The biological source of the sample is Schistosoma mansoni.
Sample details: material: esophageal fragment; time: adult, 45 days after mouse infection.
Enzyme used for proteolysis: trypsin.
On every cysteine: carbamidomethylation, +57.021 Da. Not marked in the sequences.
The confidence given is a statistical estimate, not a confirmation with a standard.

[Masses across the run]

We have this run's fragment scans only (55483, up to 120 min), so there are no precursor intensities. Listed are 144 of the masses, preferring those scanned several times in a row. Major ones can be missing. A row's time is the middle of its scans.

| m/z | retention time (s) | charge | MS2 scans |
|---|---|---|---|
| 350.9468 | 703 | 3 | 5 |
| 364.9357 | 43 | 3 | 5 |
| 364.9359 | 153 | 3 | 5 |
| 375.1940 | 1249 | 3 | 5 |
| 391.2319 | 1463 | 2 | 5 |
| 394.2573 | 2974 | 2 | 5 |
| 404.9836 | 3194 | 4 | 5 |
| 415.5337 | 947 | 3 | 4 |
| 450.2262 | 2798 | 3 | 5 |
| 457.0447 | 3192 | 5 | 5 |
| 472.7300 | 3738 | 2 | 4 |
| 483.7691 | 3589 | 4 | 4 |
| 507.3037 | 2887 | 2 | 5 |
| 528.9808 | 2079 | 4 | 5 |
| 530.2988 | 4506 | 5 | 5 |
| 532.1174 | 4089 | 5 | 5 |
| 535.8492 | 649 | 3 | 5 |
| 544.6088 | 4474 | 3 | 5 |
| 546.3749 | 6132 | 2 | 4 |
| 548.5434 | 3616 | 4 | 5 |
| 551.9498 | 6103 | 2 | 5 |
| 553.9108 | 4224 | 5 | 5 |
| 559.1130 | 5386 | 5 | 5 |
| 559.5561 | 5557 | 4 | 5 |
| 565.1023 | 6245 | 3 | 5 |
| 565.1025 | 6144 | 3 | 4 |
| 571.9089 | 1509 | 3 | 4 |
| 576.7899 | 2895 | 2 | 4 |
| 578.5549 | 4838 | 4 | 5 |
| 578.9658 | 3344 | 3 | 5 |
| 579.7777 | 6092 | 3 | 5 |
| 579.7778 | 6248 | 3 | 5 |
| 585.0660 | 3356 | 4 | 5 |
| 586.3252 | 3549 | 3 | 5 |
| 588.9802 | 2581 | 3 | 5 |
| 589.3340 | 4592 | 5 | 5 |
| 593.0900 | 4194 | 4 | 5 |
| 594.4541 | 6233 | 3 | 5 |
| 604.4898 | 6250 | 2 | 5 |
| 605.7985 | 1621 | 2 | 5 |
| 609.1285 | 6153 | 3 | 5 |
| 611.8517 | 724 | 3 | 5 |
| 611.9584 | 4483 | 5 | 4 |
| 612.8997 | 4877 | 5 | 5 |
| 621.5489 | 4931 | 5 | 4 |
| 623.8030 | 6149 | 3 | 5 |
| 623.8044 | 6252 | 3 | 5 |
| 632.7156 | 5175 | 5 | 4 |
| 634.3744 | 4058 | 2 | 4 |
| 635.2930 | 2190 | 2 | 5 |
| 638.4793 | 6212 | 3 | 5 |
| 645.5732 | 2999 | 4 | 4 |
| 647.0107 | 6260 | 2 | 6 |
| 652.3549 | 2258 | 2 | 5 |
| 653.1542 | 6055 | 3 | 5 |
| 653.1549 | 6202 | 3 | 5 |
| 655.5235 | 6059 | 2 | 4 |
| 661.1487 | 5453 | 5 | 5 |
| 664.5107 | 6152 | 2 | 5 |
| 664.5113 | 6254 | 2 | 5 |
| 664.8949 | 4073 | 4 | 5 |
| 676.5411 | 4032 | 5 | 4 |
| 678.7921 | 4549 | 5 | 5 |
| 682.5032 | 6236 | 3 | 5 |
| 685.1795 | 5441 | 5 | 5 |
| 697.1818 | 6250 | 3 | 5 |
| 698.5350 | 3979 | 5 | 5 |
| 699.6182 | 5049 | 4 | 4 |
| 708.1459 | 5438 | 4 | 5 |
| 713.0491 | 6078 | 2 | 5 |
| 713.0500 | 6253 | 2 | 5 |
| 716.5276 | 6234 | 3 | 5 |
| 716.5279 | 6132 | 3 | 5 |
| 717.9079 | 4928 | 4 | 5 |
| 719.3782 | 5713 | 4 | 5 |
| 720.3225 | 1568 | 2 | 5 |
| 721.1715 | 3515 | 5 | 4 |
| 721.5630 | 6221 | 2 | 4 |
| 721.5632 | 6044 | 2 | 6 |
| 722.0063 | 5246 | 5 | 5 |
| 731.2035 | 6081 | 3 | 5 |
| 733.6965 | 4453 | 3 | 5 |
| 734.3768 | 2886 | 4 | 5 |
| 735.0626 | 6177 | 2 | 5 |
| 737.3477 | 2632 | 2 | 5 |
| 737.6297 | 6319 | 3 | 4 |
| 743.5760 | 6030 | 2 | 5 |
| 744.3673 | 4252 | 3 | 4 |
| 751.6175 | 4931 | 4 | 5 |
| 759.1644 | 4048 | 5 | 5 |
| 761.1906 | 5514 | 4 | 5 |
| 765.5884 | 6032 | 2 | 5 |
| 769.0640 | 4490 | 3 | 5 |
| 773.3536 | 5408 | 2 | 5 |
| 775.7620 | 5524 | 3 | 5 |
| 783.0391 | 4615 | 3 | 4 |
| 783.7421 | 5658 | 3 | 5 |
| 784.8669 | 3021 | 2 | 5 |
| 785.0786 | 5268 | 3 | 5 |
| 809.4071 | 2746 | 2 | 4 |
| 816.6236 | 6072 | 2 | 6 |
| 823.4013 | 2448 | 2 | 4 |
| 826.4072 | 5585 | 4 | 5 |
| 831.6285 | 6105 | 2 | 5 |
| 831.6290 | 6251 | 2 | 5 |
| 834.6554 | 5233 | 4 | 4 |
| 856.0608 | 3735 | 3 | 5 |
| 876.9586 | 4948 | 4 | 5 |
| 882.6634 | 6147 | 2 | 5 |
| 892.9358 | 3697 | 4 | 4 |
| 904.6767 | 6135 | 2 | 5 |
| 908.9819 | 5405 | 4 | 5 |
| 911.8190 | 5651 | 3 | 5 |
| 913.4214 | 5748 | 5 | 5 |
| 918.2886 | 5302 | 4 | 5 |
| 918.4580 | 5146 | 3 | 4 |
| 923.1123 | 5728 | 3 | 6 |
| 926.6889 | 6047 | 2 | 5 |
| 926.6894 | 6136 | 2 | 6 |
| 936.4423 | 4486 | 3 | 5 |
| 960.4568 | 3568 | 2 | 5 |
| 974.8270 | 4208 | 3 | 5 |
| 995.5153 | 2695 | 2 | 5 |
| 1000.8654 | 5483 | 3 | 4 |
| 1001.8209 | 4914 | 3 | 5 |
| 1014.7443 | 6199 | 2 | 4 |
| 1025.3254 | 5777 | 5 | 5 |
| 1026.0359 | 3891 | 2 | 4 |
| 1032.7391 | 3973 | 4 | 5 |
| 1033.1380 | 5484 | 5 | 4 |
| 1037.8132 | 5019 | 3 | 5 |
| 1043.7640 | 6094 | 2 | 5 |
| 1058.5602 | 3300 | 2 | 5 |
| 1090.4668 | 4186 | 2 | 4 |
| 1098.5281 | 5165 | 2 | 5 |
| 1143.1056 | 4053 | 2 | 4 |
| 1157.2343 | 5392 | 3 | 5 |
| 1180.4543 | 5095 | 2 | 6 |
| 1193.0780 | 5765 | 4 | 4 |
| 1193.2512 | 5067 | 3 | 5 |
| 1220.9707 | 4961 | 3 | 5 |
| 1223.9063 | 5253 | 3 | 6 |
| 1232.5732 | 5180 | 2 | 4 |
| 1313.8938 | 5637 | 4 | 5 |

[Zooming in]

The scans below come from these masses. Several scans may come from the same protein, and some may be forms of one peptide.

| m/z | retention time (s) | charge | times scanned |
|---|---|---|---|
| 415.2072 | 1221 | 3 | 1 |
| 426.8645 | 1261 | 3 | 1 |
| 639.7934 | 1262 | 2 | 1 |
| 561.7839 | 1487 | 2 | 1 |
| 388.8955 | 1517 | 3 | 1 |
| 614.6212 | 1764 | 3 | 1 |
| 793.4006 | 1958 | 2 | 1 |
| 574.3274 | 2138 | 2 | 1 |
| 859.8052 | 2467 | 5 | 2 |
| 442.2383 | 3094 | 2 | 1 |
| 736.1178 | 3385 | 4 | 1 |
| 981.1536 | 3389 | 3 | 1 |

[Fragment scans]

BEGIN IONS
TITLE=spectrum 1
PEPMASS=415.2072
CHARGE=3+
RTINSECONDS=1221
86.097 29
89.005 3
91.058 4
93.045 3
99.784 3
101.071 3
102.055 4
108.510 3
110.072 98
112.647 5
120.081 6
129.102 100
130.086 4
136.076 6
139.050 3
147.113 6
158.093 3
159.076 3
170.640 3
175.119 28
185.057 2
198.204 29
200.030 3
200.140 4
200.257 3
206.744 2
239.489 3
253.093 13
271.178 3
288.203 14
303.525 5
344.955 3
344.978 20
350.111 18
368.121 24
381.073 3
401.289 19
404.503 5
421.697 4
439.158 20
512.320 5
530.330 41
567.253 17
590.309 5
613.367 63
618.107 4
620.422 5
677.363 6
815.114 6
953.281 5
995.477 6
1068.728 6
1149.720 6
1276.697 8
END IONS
Top candidate: HDDAKM(ox)EIIR - 0.99
Peak annotations: [(86.097, "L/I immonium"), (102.055, "E immonium"), (110.072, "H immonium"), (158.093, "y1-NH3+"), (175.119, "y1+"), (200.140, "internal AK"), (253.093, "b2+"), (271.178, "y2-NH3+"), (288.203, "y2+"), (350.111, "b3-H2O+"), (368.121, "b3+"), (401.289, "y3+"), (439.158, "b4+"), (512.320, "y4-H2O+"), (530.330, "y4+"), (567.253, "b5+"), (613.367, "y5-CH4SO+"), (677.363, "y5+")]

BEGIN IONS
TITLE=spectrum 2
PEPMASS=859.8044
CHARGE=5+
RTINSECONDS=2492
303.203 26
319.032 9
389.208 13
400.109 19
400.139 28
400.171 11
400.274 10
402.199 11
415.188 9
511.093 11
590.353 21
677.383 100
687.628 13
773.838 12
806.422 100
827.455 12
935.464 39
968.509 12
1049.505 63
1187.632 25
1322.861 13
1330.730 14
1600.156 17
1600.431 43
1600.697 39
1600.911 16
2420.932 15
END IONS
Top candidate: IVSSVQMSPNNSHNNHQAYGTHVNLEATSQNEESSSIGVK - 0.60 / something unlisted - 0.40
Peak annotations: [(303.203, "y3+"), (402.199, "internal SSVQ"), (590.353, "y6+"), (677.383, "y7+"), (806.422, "y8+"), (935.464, "y9+"), (1049.505, "y10+")]

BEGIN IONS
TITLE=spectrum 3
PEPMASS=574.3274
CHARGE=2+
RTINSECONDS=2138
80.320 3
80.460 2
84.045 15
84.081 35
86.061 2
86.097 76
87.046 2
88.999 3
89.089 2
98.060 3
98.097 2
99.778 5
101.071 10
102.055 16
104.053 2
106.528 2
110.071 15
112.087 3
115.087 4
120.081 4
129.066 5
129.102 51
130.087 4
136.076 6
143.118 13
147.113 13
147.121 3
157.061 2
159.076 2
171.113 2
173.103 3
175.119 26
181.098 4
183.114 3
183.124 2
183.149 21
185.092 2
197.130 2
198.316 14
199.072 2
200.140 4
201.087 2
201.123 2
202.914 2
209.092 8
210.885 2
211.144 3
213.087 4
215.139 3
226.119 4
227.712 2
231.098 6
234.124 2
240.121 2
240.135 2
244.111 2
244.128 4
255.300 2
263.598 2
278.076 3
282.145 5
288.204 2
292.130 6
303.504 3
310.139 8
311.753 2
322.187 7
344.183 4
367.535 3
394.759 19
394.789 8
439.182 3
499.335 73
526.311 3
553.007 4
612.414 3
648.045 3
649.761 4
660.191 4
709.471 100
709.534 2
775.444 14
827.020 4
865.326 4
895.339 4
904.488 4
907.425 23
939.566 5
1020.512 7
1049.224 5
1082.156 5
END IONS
Top candidate: (pyro)-QPTEPIPVKR - 0.99
Peak annotations: [(84.045, "a1+"), (84.081, "K-NH3 immonium"), (86.097, "L/I immonium"), (101.071, "Q immonium"), (102.055, "E immonium"), (112.087, "R-NH3 immonium"), (175.119, "y1+"), (181.098, "a2+"), (183.149, "internal PI-CO"), (197.130, "internal PV"), (209.092, "b2+"), (211.144, "internal PI"), (213.087, "internal TE-H2O"), (231.098, "internal TE"), (282.145, "a3+"), (292.130, "b3-H2O+"), (310.139, "b3+"), (439.182, "b4+"), (499.335, "y4+"), (612.414, "y5+"), (709.471, "y6+"), (939.566, "y8+")]

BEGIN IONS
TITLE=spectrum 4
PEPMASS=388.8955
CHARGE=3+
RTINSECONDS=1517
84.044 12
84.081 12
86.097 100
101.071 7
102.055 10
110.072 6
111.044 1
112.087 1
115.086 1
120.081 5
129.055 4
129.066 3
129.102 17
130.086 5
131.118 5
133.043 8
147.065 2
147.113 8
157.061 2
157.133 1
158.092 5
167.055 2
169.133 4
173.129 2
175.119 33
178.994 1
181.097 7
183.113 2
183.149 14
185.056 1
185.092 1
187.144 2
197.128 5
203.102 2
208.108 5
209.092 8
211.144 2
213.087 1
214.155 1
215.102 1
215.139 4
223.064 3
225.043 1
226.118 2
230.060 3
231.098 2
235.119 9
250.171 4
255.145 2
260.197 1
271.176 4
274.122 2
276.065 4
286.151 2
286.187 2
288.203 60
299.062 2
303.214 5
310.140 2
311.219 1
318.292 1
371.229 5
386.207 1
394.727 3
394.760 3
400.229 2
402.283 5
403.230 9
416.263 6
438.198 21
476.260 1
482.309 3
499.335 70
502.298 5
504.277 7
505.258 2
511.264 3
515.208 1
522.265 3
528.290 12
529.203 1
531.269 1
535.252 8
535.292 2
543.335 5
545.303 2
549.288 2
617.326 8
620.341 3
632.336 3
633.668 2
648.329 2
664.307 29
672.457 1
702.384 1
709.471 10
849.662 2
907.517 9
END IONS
Compared with scan 3, the neutral mass is about 17.02 Da heavier. Shared peaks include scan 3's y1+, y4+ and y6+. Shifted by that mass: scan 3's b2+ to 226.118.
Top candidate: QPTEPIPVKR - 0.99
Peak annotations: [(84.044, "E-H2O immonium"), (84.081, "K-NH3 immonium"), (86.097, "L/I immonium"), (101.071, "a1+"), (102.055, "E immonium"), (112.087, "R-NH3 immonium"), (158.092, "y1-NH3+"), (169.133, "internal PV-CO"), (175.119, "y1+"), (183.149, "internal PI-CO"), (197.128, "internal PV"), (203.102, "internal TE-CO"), (208.108, "b2-H2O+"), (209.092, "b2-NH3+"), (211.144, "internal PI"), (213.087, "internal TE-H2O"), (226.118, "b2+"), (231.098, "internal TE"), (250.171, "y4++"), (286.187, "y2-NH3+"), (303.214, "y2+"), (310.140, "b3-NH3+"), (402.283, "y3+"), (438.198, "b4-H2O+"), (482.309, "y4-NH3+"), (499.335, "y4+"), (535.252, "b5-H2O+"), (648.329, "b6-H2O+"), (709.471, "y6+")]

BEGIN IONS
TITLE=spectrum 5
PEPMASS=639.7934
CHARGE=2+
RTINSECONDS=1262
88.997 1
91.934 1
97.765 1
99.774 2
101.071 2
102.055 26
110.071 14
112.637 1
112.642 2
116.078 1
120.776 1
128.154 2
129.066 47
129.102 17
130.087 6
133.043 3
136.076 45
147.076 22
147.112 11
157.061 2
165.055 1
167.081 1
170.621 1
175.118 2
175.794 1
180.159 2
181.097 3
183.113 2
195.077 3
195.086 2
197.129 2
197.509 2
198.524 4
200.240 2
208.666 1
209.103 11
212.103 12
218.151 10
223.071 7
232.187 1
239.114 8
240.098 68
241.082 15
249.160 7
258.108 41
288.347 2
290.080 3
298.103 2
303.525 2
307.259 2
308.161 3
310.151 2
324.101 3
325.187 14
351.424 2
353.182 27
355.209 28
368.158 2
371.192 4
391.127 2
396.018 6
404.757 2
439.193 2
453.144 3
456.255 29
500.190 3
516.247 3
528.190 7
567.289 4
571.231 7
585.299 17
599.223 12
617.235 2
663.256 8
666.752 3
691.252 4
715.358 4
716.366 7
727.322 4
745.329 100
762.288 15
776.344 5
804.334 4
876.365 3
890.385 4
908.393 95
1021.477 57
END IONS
Top candidate: EQLYCETHAK - 0.99
Peak annotations: [(101.071, "Q immonium"), (102.055, "a1+"), (110.071, "H immonium"), (129.102, "y1-H2O+"), (130.087, "y1-NH3+"), (133.043, "C(cam) immonium"), (136.076, "Y immonium"), (147.112, "y1+"), (209.103, "internal HA"), (218.151, "y2+"), (239.114, "internal TH"), (240.098, "b2-H2O+"), (241.082, "b2-NH3+"), (258.108, "b2+"), (290.080, "internal CE"), (310.151, "internal THA"), (324.101, "internal YC"), (353.182, "b3-H2O+"), (355.209, "y3+"), (368.158, "internal ETH"), (371.192, "b3+"), (391.127, "internal CET"), (439.193, "internal ETHA"), (453.144, "internal YCE"), (456.255, "y4+"), (516.247, "b4-H2O+"), (528.190, "internal CETH"), (567.289, "y5-H2O+"), (585.299, "y5+"), (727.322, "y6-H2O+"), (745.329, "y6+"), (890.385, "y7-H2O+"), (908.393, "y7+"), (1021.477, "y8+")]

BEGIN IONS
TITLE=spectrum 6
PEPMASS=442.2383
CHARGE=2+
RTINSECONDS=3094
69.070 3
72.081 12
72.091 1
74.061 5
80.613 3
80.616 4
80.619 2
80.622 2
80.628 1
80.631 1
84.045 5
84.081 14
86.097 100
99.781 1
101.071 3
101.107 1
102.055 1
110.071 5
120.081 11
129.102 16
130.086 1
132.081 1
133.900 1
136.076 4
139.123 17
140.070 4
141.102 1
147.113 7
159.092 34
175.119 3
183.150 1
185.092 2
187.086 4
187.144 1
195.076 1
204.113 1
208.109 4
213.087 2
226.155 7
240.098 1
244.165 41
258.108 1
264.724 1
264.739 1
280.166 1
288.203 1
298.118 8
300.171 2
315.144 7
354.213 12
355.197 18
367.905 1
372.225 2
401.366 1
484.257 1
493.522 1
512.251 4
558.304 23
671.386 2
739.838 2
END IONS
Top candidate: (pyro)-QTIWQPK - 0.99
Peak annotations: [(74.061, "T immonium"), (84.045, "a1+"), (84.081, "K-NH3 immonium"), (86.097, "L/I immonium"), (101.071, "Q immonium"), (101.107, "K immonium"), (129.102, "y1-H2O+"), (130.086, "y1-NH3+"), (147.113, "y1+"), (159.092, "W immonium"), (185.092, "a2+"), (195.076, "b2-H2O+"), (213.087, "b2+"), (226.155, "y2-H2O+"), (244.165, "y2+"), (300.171, "internal IW"), (315.144, "internal WQ"), (354.213, "y3-H2O+"), (355.197, "y3-NH3+"), (372.225, "y3+"), (484.257, "a4+"), (512.251, "b4+"), (558.304, "y4+"), (671.386, "y5+")]

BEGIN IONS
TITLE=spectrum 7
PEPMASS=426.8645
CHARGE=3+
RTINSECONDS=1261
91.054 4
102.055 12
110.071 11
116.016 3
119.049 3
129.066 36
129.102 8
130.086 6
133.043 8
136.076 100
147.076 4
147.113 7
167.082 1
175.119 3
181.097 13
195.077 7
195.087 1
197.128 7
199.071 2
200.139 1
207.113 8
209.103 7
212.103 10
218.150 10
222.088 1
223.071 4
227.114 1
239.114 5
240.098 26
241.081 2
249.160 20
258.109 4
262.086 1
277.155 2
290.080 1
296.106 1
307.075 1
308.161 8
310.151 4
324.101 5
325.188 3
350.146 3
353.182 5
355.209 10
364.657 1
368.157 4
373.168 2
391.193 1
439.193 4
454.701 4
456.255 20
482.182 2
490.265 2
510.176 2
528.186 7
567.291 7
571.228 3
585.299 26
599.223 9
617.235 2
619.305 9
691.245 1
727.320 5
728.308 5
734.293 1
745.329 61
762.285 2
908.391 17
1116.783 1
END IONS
The same neutral mass as scan 5, in a different charge state and at about the same time. Shared peaks include that scan's b2+, y1+, y2+, y3+, y4+, y5+, y6+ and y7+.
Top candidate: EQLYCETHAK - 0.99
Peak annotations: [(102.055, "a1+"), (110.071, "H immonium"), (129.102, "y1-H2O+"), (130.086, "y1-NH3+"), (133.043, "C(cam) immonium"), (136.076, "Y immonium"), (147.113, "y1+"), (200.139, "y2-H2O+"), (209.103, "internal HA"), (218.150, "y2+"), (239.114, "internal TH"), (240.098, "b2-H2O+"), (241.081, "b2-NH3+"), (249.160, "internal LY-CO"), (258.109, "b2+"), (262.086, "internal CE-CO"), (277.155, "internal LY"), (290.080, "internal CE"), (296.106, "internal YC-CO"), (310.151, "internal THA"), (324.101, "internal YC"), (350.146, "internal ETH-H2O"), (353.182, "b3-H2O+"), (355.209, "y3+"), (364.657, "y6-NH3++"), (368.157, "internal ETH"), (373.168, "y6++"), (439.193, "internal ETHA"), (454.701, "y7++"), (456.255, "y4+"), (528.186, "internal CETH"), (567.291, "y5-H2O+"), (585.299, "y5+"), (727.320, "y6-H2O+"), (728.308, "y6-NH3+"), (745.329, "y6+"), (908.391, "y7+")]

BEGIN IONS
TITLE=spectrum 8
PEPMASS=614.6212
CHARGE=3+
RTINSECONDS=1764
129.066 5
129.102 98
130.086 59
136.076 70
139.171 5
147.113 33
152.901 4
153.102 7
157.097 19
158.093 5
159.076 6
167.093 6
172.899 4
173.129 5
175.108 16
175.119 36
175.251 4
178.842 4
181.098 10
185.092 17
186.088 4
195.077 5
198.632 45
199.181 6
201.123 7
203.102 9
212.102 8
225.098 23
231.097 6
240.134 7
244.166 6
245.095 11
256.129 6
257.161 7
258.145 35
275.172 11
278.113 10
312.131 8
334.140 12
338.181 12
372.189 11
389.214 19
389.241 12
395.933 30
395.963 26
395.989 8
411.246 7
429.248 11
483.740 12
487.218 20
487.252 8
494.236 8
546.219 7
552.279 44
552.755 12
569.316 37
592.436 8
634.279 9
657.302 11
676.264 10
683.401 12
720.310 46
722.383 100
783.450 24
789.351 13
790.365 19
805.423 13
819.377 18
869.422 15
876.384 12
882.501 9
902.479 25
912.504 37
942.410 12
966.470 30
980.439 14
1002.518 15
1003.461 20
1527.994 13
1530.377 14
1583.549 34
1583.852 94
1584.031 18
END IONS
Top candidate: ISHSSYNSPM(ox)GLYNQK - 0.99
Peak annotations: [(129.102, "y1-H2O+"), (130.086, "y1-NH3+"), (136.076, "Y immonium"), (147.113, "y1+"), (173.129, "a2+"), (201.123, "b2+"), (257.161, "y2-H2O+"), (258.145, "y2-NH3+"), (275.172, "y2+"), (312.131, "internal SHS"), (338.181, "b3+"), (372.189, "y3-NH3+"), (389.214, "y3+"), (483.740, "y8++"), (487.218, "b9++"), (494.236, "b5-H2O+"), (552.279, "y4+"), (657.302, "b6-H2O+"), (722.383, "y6+"), (789.351, "b7+"), (805.423, "y7-CH4SO+"), (869.422, "y7+"), (876.384, "b8+"), (966.470, "y8+")]

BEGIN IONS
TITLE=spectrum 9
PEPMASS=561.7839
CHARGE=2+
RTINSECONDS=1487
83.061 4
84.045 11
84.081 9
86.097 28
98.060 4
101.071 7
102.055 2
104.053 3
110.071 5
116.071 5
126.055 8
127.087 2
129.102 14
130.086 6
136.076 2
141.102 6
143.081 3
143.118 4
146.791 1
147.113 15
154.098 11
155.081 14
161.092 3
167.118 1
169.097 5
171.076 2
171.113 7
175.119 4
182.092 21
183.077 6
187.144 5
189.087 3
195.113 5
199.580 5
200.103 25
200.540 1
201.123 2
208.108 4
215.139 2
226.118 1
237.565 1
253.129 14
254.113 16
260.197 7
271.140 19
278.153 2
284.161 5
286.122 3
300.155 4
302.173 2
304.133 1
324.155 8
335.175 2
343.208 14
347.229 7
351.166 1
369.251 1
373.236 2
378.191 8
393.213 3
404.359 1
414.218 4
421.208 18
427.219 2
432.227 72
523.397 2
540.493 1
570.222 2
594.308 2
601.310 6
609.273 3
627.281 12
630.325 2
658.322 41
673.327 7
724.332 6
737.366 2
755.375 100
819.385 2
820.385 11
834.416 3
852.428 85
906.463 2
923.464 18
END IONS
Top candidate: QAAPPPEPGMK - 0.99
Peak annotations: [(84.045, "E-H2O immonium"), (84.081, "K-NH3 immonium"), (101.071, "a1+"), (102.055, "E immonium"), (104.053, "M immonium"), (127.087, "internal PG-CO"), (129.102, "y1-H2O+"), (130.086, "y1-NH3+"), (141.102, "internal AP-CO"), (143.081, "internal AA"), (147.113, "y1+"), (155.081, "internal PG"), (167.118, "internal PP-CO"), (169.097, "internal AP"), (182.092, "b2-H2O+"), (183.077, "b2-NH3+"), (195.113, "internal PP"), (200.103, "b2+"), (253.129, "b3-H2O+"), (254.113, "b3-NH3+"), (271.140, "b3+"), (278.153, "y2+"), (286.122, "internal PGM"), (324.155, "internal PPE"), (335.175, "y3+"), (351.166, "b4-NH3+"), (378.191, "y7++"), (414.218, "y4-H2O+"), (421.208, "internal PPPE"), (432.227, "y4+"), (609.273, "internal PPEPGM"), (658.322, "y6+"), (673.327, "b7-H2O+"), (737.366, "y7-H2O+"), (755.375, "y7+"), (834.416, "y8-H2O+"), (852.428, "y8+"), (923.464, "y9+")]

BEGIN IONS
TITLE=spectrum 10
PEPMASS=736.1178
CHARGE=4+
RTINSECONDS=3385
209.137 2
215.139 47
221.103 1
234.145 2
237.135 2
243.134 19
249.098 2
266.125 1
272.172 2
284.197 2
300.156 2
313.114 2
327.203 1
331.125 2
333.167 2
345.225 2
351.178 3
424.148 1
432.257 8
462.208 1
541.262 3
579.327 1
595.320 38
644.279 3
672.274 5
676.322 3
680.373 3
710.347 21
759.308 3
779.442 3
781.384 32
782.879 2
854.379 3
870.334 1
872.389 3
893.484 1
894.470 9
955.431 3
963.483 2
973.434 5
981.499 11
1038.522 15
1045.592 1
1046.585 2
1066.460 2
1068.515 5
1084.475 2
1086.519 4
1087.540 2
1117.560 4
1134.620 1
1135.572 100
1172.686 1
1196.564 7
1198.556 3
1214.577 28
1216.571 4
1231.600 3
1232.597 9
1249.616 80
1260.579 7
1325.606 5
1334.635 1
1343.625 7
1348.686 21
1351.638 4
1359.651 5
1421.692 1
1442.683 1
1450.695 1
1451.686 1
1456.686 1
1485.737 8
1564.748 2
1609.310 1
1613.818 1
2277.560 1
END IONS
Top candidate: LEGGTDFGHSITIQHVNPGSIADYSGLR - 0.99
Peak annotations: [(215.139, "a2+"), (237.135, "internal HV"), (243.134, "b2+"), (266.125, "internal QH"), (300.156, "b3+"), (331.125, "internal GGTD"), (345.225, "y3+"), (351.178, "internal HVN"), (432.257, "y4+"), (541.262, "internal PGSIAD"), (595.320, "y5+"), (710.347, "y6+"), (781.384, "y7+"), (894.470, "y8+"), (963.483, "y9-H2O+"), (981.499, "y9+"), (1038.522, "y10+"), (1117.560, "y11-H2O+"), (1135.572, "y11+"), (1231.600, "y12-H2O+"), (1232.597, "y12-NH3+"), (1249.616, "y12+"), (1348.686, "y13+"), (1485.737, "y14+"), (1613.818, "y15+")]

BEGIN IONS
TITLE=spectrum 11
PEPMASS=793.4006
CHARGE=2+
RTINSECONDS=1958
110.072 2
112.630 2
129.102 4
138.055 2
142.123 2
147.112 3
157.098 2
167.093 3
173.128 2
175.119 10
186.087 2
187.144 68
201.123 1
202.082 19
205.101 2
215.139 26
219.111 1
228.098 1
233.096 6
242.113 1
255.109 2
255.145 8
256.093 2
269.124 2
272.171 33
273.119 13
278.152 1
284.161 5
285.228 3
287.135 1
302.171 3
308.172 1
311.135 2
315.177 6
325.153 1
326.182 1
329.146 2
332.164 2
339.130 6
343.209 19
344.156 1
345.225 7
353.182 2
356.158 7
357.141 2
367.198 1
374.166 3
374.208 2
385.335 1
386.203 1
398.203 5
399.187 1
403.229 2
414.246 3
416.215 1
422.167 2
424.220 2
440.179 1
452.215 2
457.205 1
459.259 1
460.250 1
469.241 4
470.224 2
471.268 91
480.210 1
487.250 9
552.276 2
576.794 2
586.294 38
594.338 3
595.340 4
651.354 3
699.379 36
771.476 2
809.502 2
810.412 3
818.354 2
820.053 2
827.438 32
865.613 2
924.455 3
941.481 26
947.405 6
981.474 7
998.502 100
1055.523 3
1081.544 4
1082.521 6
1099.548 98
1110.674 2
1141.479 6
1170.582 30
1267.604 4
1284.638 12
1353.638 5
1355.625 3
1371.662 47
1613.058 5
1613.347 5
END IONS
Top candidate: TLSNATGNQLDGAAPR - 0.99
Peak annotations: [(173.128, "internal LS-CO"), (175.119, "y1+"), (186.087, "internal NA"), (187.144, "a2+"), (201.123, "internal LS"), (202.082, "internal SN"), (215.139, "b2+"), (255.109, "internal SNA-H2O"), (255.145, "y2-NH3+"), (269.124, "internal NAT-H2O"), (272.171, "y2+"), (273.119, "internal SNA"), (284.161, "b3-H2O+"), (287.135, "internal NAT"), (302.171, "b3+"), (326.182, "y3-NH3+"), (343.209, "y3+"), (344.156, "internal NATG"), (374.166, "internal SNAT"), (386.203, "internal LSNA"), (398.203, "b4-H2O+"), (399.187, "b4-NH3+"), (414.246, "y4+"), (416.215, "b4+"), (459.259, "a5+"), (469.241, "b5-H2O+"), (470.224, "b5-NH3+"), (471.268, "y5+"), (487.250, "b5+"), (576.794, "y12-H2O++"), (586.294, "y6+"), (699.379, "y7+"), (810.412, "y8-NH3+"), (827.438, "y8+"), (924.455, "y9-NH3+"), (941.481, "y9+"), (981.474, "y10-NH3+"), (998.502, "y10+"), (1081.544, "y11-H2O+"), (1082.521, "y11-NH3+"), (1099.548, "y11+"), (1170.582, "y12+"), (1267.604, "y13-NH3+"), (1284.638, "y13+"), (1371.662, "y14+")]

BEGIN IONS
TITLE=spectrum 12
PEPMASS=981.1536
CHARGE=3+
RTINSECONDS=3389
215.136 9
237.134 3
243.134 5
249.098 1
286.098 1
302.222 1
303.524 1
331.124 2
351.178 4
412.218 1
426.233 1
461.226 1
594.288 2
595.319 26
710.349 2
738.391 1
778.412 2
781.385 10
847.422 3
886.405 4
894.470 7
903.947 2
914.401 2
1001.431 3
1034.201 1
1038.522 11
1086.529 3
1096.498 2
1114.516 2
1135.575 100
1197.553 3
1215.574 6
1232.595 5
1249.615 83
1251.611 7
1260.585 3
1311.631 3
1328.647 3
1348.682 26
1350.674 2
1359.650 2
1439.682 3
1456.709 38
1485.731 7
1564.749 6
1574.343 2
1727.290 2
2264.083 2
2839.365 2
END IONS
The same neutral mass as scan 10, at another charge and at about the same time. Recurring here: that scan's y6+, y7+, y8+, y10+, y11+, y12+, y13+ and y14+.
Top candidate: LEGGTDFGHSITIQHVNPGSIADYSGLR - 0.99
Peak annotations: [(215.136, "a2+"), (237.134, "internal HV"), (243.134, "b2+"), (331.124, "internal GGTD"), (351.178, "internal HVN"), (426.233, "internal PGSIA"), (595.319, "y5+"), (710.349, "y6+"), (781.385, "y7+"), (886.405, "a9+"), (894.470, "y8+"), (903.947, "b17++"), (914.401, "b9+"), (1001.431, "b10+"), (1038.522, "y10+"), (1086.529, "a11+"), (1096.498, "b11-H2O+"), (1114.516, "b11+"), (1135.575, "y11+"), (1197.553, "b12-H2O+"), (1215.574, "b12+"), (1232.595, "y12-NH3+"), (1249.615, "y12+"), (1328.647, "b13+"), (1348.682, "y13+"), (1439.682, "b14-NH3+"), (1456.709, "b14+"), (1485.731, "y14+")]

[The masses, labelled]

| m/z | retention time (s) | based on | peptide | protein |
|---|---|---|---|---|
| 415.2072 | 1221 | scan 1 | HDDAKM(ox)EIIR | Putative pdz and lim domain protein (G4VPH8) |
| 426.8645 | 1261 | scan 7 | EQLYCETHAK | Putative pdz and lim domain protein (G4VPH8) |
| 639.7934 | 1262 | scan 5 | EQLYCETHAK | Putative pdz and lim domain protein (G4VPH8) |
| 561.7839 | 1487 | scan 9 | QAAPPPEPGMK | Putative pdz and lim domain protein (G4VPH8) |
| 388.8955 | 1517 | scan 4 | QPTEPIPVKR | Putative eukaryotic translation initiation factor 4e-binding protein (G4VLC5) |
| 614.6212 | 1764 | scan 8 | ISHSSYNSPM(ox)GLYNQK | Putative pdz and lim domain protein (G4VPH8) |
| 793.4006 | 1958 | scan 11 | TLSNATGNQLDGAAPR | Putative pdz and lim domain protein (G4VPH8) |
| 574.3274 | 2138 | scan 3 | (pyro)-QPTEPIPVKR | Putative eukaryotic translation initiation factor 4e-binding protein (G4VLC5) |
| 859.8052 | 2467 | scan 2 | IVSSVQMSPNNSHNNHQAYGTHVNLEATSQNEESSSIGVK (uncertain) | Putative pdz and lim domain protein (G4VPH8), if the peptide is right |
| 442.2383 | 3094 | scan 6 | (pyro)-QTIWQPK | Putative pdz and lim domain protein (G4VPH8) |
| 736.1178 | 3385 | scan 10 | LEGGTDFGHSITIQHVNPGSIADYSGLR | Putative pdz and lim domain protein (G4VPH8) |
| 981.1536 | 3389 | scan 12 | LEGGTDFGHSITIQHVNPGSIADYSGLR | Putative pdz and lim domain protein (G4VPH8) |

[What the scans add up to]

- Scans 1, 5, 6, 7, 8, 9, 10, 11 and 12: 7 peptides of Putative pdz and lim domain protein (G4VPH8). These scans cover residues 23-50, 68-77, 124-130, 201-216, 225-240 and 295-315 of its 321 residues. Scan 2 may belong here too.